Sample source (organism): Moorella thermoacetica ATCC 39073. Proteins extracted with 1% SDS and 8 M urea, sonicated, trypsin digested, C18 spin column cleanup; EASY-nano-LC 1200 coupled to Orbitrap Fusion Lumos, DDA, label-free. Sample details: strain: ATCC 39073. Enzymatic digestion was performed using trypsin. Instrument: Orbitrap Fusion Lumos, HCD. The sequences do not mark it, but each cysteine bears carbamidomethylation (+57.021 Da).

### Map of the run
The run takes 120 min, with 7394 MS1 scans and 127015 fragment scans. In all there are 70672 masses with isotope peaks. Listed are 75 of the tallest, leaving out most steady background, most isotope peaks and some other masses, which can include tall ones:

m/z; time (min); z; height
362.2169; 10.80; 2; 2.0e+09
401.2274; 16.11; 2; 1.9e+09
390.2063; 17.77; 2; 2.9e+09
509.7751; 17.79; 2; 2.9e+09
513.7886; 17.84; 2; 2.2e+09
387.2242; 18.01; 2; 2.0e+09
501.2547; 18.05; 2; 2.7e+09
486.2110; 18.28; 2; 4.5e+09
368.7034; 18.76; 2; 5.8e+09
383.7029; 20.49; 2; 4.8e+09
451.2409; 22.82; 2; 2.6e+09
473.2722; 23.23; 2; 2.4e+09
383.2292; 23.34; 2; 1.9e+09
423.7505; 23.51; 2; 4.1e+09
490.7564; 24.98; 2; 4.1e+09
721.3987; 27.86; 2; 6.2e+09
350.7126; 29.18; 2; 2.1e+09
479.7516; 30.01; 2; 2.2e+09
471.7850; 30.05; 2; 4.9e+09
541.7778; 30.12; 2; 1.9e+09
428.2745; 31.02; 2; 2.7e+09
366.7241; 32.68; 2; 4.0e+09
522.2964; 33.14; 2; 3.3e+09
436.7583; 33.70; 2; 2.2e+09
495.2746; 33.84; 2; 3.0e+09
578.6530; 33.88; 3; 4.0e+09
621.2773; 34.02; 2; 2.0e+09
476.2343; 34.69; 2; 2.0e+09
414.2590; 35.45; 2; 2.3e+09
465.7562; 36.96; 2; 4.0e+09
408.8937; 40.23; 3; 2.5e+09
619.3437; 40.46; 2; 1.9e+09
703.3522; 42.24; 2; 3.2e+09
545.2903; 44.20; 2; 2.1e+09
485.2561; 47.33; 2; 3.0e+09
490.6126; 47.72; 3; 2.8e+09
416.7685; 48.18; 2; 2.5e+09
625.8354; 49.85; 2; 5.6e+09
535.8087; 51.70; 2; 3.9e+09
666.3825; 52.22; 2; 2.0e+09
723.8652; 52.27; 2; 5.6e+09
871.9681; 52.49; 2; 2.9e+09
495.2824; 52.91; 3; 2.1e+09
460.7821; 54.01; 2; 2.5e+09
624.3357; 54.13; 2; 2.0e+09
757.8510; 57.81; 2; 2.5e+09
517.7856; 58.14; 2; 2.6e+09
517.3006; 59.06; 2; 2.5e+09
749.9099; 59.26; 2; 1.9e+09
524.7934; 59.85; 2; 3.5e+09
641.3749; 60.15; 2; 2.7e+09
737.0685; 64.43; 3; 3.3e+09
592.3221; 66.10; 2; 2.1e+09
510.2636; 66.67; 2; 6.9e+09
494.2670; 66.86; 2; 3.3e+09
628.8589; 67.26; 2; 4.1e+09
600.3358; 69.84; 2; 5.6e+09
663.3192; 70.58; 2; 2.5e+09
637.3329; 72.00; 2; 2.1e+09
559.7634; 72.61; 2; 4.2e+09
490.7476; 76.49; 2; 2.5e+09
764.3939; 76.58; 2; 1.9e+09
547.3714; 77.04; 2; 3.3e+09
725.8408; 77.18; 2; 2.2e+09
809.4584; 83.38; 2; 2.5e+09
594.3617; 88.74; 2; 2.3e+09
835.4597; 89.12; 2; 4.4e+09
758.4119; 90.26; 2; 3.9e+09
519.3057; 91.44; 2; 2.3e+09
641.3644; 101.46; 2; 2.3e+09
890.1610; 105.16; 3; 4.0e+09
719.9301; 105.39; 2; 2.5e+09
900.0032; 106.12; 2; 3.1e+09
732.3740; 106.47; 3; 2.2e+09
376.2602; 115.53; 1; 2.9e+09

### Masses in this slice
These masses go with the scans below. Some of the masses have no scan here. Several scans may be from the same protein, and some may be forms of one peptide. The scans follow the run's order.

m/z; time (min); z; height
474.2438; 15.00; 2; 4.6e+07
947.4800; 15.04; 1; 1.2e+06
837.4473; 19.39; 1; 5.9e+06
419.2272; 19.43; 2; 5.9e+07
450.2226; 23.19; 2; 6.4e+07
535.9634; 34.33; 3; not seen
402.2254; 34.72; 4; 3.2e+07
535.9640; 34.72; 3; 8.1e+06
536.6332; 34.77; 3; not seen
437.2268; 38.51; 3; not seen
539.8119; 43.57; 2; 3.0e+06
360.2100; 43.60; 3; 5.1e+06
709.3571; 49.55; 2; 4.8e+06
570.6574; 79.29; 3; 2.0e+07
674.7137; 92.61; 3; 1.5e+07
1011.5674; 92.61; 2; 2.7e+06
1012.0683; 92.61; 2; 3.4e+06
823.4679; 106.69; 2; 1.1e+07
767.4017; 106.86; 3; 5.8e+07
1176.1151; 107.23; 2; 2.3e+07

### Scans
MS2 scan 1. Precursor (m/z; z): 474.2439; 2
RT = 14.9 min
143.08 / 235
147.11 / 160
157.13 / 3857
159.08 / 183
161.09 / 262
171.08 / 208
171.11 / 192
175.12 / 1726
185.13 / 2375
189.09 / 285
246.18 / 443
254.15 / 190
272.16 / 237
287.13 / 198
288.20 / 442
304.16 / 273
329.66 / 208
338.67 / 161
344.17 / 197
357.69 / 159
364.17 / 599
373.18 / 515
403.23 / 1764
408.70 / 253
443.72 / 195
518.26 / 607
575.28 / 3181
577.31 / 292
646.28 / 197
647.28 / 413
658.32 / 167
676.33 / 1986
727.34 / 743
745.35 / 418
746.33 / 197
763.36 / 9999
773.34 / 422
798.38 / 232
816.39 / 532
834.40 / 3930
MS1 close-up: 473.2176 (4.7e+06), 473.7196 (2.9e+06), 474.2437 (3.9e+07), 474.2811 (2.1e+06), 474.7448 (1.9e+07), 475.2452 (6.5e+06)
Suggested sequence: LASTGDVER
Chance of being right: 0.99
Source protein: Histone deacetylase superfamily (Moth_0989, Q2RJT5)
Identified fragments:
ion	m/z
y7	763.36
y8	834.40
a2	157.13
y5	575.28
b2	185.13
y6	676.33
y3	403.23
y1	175.12
y4	518.26
y8-H2O	816.39
y7-H2O^2	373.18
y7-H2O	745.35
int. ST	189.09
y2	304.16
int. ST-CO	161.09
y8-H2O^2	408.70
b3	272.16
int. ST-H2O	171.08
y6-H2O^2	329.66
y2-NH3	287.13
y7-NH3	746.33
b3-H2O	254.15
int. AS	159.08
y6-H2O	658.32
y6^2	338.67

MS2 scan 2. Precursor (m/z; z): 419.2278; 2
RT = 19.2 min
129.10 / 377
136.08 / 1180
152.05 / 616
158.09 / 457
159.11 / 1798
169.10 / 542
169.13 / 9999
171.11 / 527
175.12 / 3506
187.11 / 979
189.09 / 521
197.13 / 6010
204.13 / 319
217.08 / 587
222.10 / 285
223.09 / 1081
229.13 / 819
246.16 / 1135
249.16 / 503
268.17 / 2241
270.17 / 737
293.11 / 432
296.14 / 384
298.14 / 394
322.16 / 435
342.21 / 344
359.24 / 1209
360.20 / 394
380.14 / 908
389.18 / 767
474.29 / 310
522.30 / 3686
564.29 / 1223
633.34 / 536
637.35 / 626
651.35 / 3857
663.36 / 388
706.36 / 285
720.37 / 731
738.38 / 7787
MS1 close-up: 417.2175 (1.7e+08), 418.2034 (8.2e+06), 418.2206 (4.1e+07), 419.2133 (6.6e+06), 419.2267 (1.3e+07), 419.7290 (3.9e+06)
Suggested sequence: VSEYIAR
Chance of being right: 0.99
Source protein: Histone deacetylase superfamily (Moth_0989, Q2RJT5)
Identified fragments:
ion	m/z
y6	738.38
y5	651.35
y4	522.30
y1	175.12
a2	159.11
y3	359.24
Imm-Y	136.08
y2	246.16
b2	187.11
int. SEY	380.14
y2-NH3	229.13
y6-H2O	720.37
int. SE	217.08
b2-H2O	169.10
y5-H2O	633.34
int. SE-CO	189.09
y1-NH3	158.09
int. EY	293.11
b3-H2O	298.14
y3-NH3	342.21

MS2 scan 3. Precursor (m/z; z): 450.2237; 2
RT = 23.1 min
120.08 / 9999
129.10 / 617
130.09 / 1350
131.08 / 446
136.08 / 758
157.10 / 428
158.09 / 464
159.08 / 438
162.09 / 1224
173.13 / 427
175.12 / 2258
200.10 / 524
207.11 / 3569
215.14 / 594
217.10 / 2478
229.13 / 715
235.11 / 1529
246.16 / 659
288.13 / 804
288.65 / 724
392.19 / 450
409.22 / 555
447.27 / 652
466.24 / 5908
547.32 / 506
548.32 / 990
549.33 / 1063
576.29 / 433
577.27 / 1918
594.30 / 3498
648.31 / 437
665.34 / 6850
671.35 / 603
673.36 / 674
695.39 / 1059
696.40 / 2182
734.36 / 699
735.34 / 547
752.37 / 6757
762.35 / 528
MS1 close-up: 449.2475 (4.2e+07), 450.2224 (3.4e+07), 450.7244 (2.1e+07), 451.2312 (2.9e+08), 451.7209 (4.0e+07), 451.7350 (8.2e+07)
Suggested sequence: FSAQGYAR
Chance of being right: 0.99
Source protein: Histone deacetylase superfamily (Moth_0989, Q2RJT5)
Identified fragments:
ion	m/z
Imm-F	120.08
y6	665.34
y7	752.37
y4	466.24
a2	207.11
y5	594.30
b2-H2O	217.10
y1	175.12
y5-NH3	577.27
b2	235.11
b3-H2O	288.13
Imm-Y	136.08
y2-NH3	229.13
y7-H2O	734.36
y2	246.16
y3	409.22
y7-NH3	735.34
int. AQ	200.10
y1-NH3	158.09
y3-NH3	392.19
int. SA-CO	131.08
int. SA	159.08
y6-NH3	648.31

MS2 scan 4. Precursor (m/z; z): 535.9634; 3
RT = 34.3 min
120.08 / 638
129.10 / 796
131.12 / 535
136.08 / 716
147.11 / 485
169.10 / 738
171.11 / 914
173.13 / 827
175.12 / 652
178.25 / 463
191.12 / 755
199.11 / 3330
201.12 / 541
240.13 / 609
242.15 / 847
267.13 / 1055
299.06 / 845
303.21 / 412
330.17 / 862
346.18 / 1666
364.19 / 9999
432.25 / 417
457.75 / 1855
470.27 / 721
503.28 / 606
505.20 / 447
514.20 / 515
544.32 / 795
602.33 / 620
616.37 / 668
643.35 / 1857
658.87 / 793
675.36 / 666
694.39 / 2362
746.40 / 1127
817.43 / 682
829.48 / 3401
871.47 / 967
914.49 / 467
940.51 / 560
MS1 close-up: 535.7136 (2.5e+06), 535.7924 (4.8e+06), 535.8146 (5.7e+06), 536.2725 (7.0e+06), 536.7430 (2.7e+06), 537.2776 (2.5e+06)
Suggested sequence: AFAIIRPPGHHSFR
Chance of being right: 0.90
Source protein: Histone deacetylase superfamily (Moth_0989, Q2RJT5)
Identified fragments:
ion	m/z
y12^2	694.39
y11^2	658.87
a2	191.12
y1	175.12
Imm-F	120.08
y10^2	602.33

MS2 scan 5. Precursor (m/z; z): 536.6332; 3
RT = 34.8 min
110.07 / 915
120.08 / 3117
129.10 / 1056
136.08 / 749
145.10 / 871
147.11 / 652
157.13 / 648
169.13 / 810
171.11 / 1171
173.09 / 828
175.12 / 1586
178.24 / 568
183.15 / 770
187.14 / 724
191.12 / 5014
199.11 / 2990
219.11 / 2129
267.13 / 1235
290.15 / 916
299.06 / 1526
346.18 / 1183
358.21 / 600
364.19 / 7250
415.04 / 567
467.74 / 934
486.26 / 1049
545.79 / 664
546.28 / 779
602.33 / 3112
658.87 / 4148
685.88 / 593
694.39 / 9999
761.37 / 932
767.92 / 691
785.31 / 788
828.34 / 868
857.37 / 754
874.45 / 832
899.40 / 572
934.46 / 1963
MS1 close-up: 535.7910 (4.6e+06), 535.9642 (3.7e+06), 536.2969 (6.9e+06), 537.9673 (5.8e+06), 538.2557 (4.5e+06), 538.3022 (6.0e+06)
Suggested sequence: AFAIIRPPGHHSFR picked at isotope +2
Chance of being right: 0.99
Source protein: Histone deacetylase superfamily (Moth_0989, Q2RJT5)
Identified fragments:
ion	m/z
y12^2	694.39
a2	191.12
y11^2	658.87
Imm-F	120.08
y10^2	602.33
b2	219.11
y8	934.46
y1	175.12
y8^2	467.74
b3	290.15
Imm-H	110.07
y4	546.28
y13^2	767.92
y9^2	545.79

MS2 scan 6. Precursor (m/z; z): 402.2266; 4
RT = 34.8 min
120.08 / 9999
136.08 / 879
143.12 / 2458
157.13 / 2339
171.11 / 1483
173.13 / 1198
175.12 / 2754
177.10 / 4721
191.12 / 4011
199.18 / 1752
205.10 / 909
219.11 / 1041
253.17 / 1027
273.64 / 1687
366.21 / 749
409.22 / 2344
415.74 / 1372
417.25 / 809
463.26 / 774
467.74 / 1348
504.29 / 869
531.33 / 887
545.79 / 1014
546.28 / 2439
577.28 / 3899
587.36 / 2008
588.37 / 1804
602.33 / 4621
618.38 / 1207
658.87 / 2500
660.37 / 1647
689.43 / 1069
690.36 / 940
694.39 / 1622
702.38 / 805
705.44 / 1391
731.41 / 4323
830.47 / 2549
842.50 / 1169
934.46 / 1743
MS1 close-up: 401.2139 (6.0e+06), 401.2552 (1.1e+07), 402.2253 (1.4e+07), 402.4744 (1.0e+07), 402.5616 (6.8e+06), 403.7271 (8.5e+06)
The same neutral mass as scan 4, at another charge and at about the same time. The peaks in common include scan 4's y1, y10^2, y11^2 and y12^2.
Suggested sequence: AFAIIRPPGHHSFR
Chance of being right: 0.99
Source protein: Histone deacetylase superfamily (Moth_0989, Q2RJT5)
Identified fragments:
ion	m/z
Imm-F	120.08
y10^2	602.33
a2	191.12
y1	175.12
y11^2	658.87
y4	546.28
y3	409.22
y8	934.46
y4^2	273.64
y12^2	694.39
y8^2	467.74
b2	219.11
y9^2	545.79
y12^3	463.26

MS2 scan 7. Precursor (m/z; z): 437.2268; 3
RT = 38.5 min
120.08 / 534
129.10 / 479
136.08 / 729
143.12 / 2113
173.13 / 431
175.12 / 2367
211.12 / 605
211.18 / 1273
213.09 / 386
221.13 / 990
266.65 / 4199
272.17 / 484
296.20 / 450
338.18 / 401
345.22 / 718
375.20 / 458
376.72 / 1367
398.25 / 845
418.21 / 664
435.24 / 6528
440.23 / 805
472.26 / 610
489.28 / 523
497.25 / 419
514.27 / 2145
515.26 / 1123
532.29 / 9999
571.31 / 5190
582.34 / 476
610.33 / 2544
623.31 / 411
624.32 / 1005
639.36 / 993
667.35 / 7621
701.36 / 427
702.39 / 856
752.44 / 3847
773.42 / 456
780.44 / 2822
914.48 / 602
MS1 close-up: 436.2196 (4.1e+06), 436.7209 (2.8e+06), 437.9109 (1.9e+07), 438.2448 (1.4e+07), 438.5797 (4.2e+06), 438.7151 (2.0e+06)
Suggested sequence: VHICVPDVQSR
Chance of being right: 0.90
Source protein: Histone deacetylase superfamily (Moth_0989, Q2RJT5)
Identified fragments:
ion	m/z
y1	175.12
y4-NH3	472.26
y4	489.28
y6	701.36
Another precursor seems to contribute: GLARPDGLPPYR [z=3] - y2 338.18, b4 398.25, y3 435.24, y4 532.29, b6 610.33, b7 667.35, y6 702.39, b8 780.44, y8 914.48

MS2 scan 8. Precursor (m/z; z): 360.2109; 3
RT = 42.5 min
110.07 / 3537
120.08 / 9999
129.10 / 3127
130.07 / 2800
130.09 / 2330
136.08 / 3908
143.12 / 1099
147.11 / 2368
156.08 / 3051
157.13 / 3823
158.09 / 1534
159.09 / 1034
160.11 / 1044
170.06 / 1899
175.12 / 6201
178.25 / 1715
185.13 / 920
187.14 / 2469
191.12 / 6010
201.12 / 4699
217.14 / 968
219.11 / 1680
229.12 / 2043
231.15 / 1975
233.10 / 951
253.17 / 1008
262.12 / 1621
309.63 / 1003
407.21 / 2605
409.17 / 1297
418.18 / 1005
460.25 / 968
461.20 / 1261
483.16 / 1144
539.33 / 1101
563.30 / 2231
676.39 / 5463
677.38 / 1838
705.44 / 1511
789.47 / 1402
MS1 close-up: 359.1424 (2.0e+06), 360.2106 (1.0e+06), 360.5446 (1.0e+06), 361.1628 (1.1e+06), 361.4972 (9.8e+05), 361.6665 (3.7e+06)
Suggested sequence: AFAIIRPPGH
Chance of being right: 0.99
Source protein: Histone deacetylase superfamily (Moth_0989, Q2RJT5)
Identified fragments:
ion	m/z
Imm-F	120.08
a2	191.12
y6	676.39
Imm-H	110.07
y1	156.08
y4	407.21
y5	563.30
b2	219.11
y7	789.47

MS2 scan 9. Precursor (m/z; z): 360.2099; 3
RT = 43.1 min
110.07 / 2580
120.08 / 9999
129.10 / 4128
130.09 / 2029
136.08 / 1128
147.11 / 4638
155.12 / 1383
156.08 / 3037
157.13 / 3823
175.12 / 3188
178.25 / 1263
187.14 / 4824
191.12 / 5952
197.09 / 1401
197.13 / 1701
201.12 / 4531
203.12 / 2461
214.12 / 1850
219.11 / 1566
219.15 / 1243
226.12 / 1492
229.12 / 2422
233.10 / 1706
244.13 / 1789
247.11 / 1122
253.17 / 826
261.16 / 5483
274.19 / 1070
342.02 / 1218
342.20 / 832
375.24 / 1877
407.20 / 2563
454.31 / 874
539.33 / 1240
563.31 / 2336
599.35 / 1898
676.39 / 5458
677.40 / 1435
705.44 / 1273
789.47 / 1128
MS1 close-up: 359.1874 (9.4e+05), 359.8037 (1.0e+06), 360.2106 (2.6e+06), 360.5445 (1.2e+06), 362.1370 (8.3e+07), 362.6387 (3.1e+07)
The same precursor as scan 8. Recurring here: scan 8's b2, y1, y4, y5, y6 and y7.
Suggested sequence: AFAIIRPPGH
Chance of being right: 0.99
Source protein: Histone deacetylase superfamily (Moth_0989, Q2RJT5)
Identified fragments:
ion	m/z
Imm-F	120.08
a2	191.12
y6	676.39
y1	156.08
Imm-H	110.07
y4	407.20
y5	563.31
b2	219.11
y7	789.47
int. AIIR	454.31

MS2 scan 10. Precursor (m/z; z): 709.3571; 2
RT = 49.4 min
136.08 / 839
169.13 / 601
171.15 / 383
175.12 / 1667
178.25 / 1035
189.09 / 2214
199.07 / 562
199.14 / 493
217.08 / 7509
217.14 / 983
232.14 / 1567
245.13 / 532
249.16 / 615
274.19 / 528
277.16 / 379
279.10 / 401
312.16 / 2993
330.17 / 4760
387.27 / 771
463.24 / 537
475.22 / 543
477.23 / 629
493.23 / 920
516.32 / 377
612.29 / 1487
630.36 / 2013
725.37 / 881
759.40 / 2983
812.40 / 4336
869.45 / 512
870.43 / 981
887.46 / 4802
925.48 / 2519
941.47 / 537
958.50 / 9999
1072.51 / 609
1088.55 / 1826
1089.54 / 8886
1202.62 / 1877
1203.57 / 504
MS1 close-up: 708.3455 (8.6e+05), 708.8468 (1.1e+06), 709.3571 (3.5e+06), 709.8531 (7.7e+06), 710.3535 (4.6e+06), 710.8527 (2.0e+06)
Suggested sequence: DTLYISLHQDGR
Chance of being right: 0.99
Source protein: Histone deacetylase superfamily (Moth_0989, Q2RJT5)
Identified fragments:
ion	m/z
b2	217.08
b3	330.17
y7	812.40
b3-H2O	312.16
y8	925.48
a2	189.09
y9	1088.55
y1	175.12
y2	232.14
y5	612.29
b4	493.23
y6	725.37
Imm-Y	136.08
int. LY-CO	249.16
b2-H2O	199.07
y4	475.22
y8^2	463.24
int. LY	277.16
Another precursor seems to contribute: SEIMAQENELVR [z=2] - y2 274.19, y3 387.27, y4 516.32, y5 630.36, y6 759.40, y7 887.46, y8 958.50, y9 1089.54, y10 1202.62

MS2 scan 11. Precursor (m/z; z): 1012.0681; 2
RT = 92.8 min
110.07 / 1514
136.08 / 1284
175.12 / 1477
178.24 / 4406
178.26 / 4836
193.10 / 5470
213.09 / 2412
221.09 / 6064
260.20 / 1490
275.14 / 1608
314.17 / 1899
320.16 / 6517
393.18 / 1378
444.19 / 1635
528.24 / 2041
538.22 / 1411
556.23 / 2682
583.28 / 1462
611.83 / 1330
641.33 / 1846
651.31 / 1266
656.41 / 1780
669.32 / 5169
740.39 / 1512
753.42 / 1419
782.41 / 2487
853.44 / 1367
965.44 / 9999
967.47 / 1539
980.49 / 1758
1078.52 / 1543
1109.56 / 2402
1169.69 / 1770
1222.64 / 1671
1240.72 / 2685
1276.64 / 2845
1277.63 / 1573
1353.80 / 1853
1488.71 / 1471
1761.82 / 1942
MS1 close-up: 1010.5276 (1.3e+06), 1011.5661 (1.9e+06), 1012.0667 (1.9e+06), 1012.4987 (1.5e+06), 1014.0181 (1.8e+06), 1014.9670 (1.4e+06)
Suggested sequence: TTESHLIAAGGAIVAAEAVLK picked at isotope +1
Chance of being right: 0.90
Source protein: Histone deacetylase superfamily (Moth_0989, Q2RJT5)
Identified fragments:
ion	m/z
b6	669.32
y14	1240.72
b5	556.23
b7	782.41
b12	1109.56
a5	528.24
y15	1353.80
a6	641.33
y13	1169.69
b13	1222.64
Imm-H	110.07
y2	260.20
b5-H2O	538.22
b8	853.44
b13^2	611.83
b6-H2O	651.31

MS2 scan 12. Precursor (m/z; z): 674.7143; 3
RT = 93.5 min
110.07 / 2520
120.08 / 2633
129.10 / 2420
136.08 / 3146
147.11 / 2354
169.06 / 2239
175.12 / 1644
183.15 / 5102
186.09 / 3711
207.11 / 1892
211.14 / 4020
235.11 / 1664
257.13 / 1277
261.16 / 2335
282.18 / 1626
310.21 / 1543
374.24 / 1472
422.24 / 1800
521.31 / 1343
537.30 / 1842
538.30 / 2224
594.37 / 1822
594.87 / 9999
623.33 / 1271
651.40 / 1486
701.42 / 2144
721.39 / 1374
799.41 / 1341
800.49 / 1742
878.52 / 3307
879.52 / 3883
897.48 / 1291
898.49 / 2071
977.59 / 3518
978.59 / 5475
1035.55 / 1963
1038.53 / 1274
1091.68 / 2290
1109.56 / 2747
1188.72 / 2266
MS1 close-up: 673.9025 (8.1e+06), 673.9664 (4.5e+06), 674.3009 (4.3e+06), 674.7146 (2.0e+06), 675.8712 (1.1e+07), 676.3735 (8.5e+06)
Suggested sequence: TTESHLIAAGGAIVAAEAVLK
Chance of being right: 0.90
Source protein: Histone deacetylase superfamily (Moth_0989, Q2RJT5)
Identified fragments:
ion	m/z
b12	1109.56
Imm-H	110.07
y1-H2O	129.10
y1	147.11
y7	701.42
y8	800.49
y11^2	521.31
b11	1038.53

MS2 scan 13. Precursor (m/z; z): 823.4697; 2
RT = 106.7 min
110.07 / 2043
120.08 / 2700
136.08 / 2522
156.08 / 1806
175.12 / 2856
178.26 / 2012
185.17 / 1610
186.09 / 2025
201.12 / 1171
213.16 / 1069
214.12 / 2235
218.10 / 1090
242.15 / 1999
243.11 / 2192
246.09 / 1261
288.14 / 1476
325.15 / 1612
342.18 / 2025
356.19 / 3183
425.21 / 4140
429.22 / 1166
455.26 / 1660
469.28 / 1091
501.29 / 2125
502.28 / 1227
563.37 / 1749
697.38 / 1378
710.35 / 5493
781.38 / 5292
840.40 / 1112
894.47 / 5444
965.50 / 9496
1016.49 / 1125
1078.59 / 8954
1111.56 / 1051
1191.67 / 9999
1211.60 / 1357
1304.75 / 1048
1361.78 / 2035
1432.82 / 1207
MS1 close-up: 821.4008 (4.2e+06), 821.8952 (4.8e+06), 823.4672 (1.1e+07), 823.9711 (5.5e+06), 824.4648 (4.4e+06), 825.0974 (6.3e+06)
Suggested sequence: VNAGIILALAGLDYSR
Chance of being right: 0.99
Source protein: Histone deacetylase superfamily (Moth_0989, Q2RJT5)
Identified fragments:
ion	m/z
y11	1191.67
y9	965.50
y10	1078.59
y6	710.35
y8	894.47
y7	781.38
y3	425.21
int. NAGI	356.19
y1	175.12
Imm-Y	136.08
b2	214.12
int. NAG	243.11
y13	1361.78
int. NA	186.09
b4	342.18
int. AGI	242.15
b5	455.26
b4-NH3	325.15
y14	1432.82
y12	1304.75

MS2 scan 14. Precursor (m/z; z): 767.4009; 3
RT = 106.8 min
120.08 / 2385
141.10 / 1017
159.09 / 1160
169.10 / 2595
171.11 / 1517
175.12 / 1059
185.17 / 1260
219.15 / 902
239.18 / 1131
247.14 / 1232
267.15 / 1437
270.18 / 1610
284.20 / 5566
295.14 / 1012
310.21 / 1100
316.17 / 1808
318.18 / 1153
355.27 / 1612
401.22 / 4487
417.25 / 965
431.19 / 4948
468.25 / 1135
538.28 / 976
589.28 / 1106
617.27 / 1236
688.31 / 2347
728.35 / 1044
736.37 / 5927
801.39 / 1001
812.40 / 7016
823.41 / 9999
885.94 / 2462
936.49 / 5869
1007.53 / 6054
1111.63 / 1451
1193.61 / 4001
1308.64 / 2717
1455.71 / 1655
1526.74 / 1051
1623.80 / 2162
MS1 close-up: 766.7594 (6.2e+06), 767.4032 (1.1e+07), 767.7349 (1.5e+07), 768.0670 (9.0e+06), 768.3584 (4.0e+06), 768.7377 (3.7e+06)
Suggested sequence: LGLVFFPAFDWAISPTHPER
Chance of being right: 0.99
Source protein: Histone deacetylase superfamily (Moth_0989, Q2RJT5)
Identified fragments:
ion	m/z
y7	823.41
y14^2	812.40
y9	1007.53
y6	736.37
y8	936.49
b3	284.20
int. PAFD	431.19
y3	401.22
y10	1193.61
y11	1308.64
int. PA	169.10
y15^2	885.94
Imm-F	120.08
int. PAFDWA	688.31
y14	1623.80
int. FPA	316.17
y12	1455.71
int. GLV	270.18
b2	171.11
int. FF-CO	267.15
int. PAFDW	617.27
int. VF	247.14
Imm-W	159.09
y1	175.12
y13	1526.74
y12^2	728.35
int. PA-CO	141.10
int. FF	295.14
y4	538.28
int. GLVF	417.25
int. VF-CO	219.15

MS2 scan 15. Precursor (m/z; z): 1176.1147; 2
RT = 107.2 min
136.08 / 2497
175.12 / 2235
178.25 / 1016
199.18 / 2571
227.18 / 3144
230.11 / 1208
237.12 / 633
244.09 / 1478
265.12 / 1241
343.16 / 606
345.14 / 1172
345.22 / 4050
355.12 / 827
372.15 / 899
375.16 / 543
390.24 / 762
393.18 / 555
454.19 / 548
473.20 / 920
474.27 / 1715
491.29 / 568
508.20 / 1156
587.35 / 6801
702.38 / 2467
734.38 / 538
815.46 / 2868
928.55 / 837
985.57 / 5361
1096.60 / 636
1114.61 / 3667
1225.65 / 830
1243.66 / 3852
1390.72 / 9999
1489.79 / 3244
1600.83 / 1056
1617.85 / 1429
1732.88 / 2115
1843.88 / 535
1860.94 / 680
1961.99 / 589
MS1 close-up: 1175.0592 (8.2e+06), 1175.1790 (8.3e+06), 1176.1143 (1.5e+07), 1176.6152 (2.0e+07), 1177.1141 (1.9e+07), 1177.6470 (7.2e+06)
Suggested sequence: LLYTQDQVFEEGILDIEGIR
Chance of being right: 0.99
Source protein: Histone deacetylase superfamily (Moth_0989, Q2RJT5)
Identified fragments:
ion	m/z
y12	1390.72
y5	587.35
y9	985.57
y3	345.22
y11	1243.66
y10	1114.61
y13	1489.79
b2	227.18
y7	815.46
a2	199.18
Imm-Y	136.08
y6	702.38
y1	175.12
y15	1732.88
y4	474.27
int. QD	244.09
y14	1617.85
int. YT	265.12
int. TQ	230.11
int. YTQD	508.20
y14-NH3	1600.83
int. TQDQ	473.20
int. QDQ	372.15
y8	928.55
y11-H2O	1225.65
b3	390.24
y16	1860.94
y10-H2O	1096.60
int. YT-CO	237.12
int. DQV	343.16
y17	1961.99
b4	491.29
int. YTQ	393.18
int. YTQ-H2O	375.16
b6	734.38

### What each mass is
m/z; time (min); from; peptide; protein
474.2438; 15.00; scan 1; LASTGDVER; Histone deacetylase superfamily (Q2RJT5)
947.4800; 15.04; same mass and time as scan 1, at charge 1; LASTGDVER; Histone deacetylase superfamily (Q2RJT5)
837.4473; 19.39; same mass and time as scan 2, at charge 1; VSEYIAR; Histone deacetylase superfamily (Q2RJT5)
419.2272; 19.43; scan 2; VSEYIAR; Histone deacetylase superfamily (Q2RJT5)
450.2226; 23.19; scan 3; FSAQGYAR; Histone deacetylase superfamily (Q2RJT5)
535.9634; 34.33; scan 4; AFAIIRPPGHHSFR; Histone deacetylase superfamily (Q2RJT5)
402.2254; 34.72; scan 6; AFAIIRPPGHHSFR; Histone deacetylase superfamily (Q2RJT5)
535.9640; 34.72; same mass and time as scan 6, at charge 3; AFAIIRPPGHHSFR; Histone deacetylase superfamily (Q2RJT5)
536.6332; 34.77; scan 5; AFAIIRPPGHHSFR picked at isotope +2; Histone deacetylase superfamily (Q2RJT5)
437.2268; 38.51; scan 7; VHICVPDVQSR; Histone deacetylase superfamily (Q2RJT5)
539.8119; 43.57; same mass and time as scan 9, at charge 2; AFAIIRPPGH; Histone deacetylase superfamily (Q2RJT5)
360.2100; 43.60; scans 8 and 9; AFAIIRPPGH; Histone deacetylase superfamily (Q2RJT5)
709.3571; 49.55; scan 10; DTLYISLHQDGR; Histone deacetylase superfamily (Q2RJT5)
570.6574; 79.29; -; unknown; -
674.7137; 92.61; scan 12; TTESHLIAAGGAIVAAEAVLK; Histone deacetylase superfamily (Q2RJT5)
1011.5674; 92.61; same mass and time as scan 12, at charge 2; TTESHLIAAGGAIVAAEAVLK; Histone deacetylase superfamily (Q2RJT5)
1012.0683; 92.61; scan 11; TTESHLIAAGGAIVAAEAVLK picked at isotope +1; Histone deacetylase superfamily (Q2RJT5)
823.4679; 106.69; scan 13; VNAGIILALAGLDYSR; Histone deacetylase superfamily (Q2RJT5)
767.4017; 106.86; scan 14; LGLVFFPAFDWAISPTHPER; Histone deacetylase superfamily (Q2RJT5)
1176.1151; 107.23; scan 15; LLYTQDQVFEEGILDIEGIR; Histone deacetylase superfamily (Q2RJT5)

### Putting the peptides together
- Scans 1, 2, 3, 4, 5, 6, 7, 8, 9, 10, 11, 12, 13, 14 and 15: 11 peptides of Histone deacetylase superfamily (Moth_0989, Q2RJT5). These scans cover residues 8-27, 31-50, 56-96, 102-115, 167-178, 252-259, 284-299 and 316-322 of its 437 residues.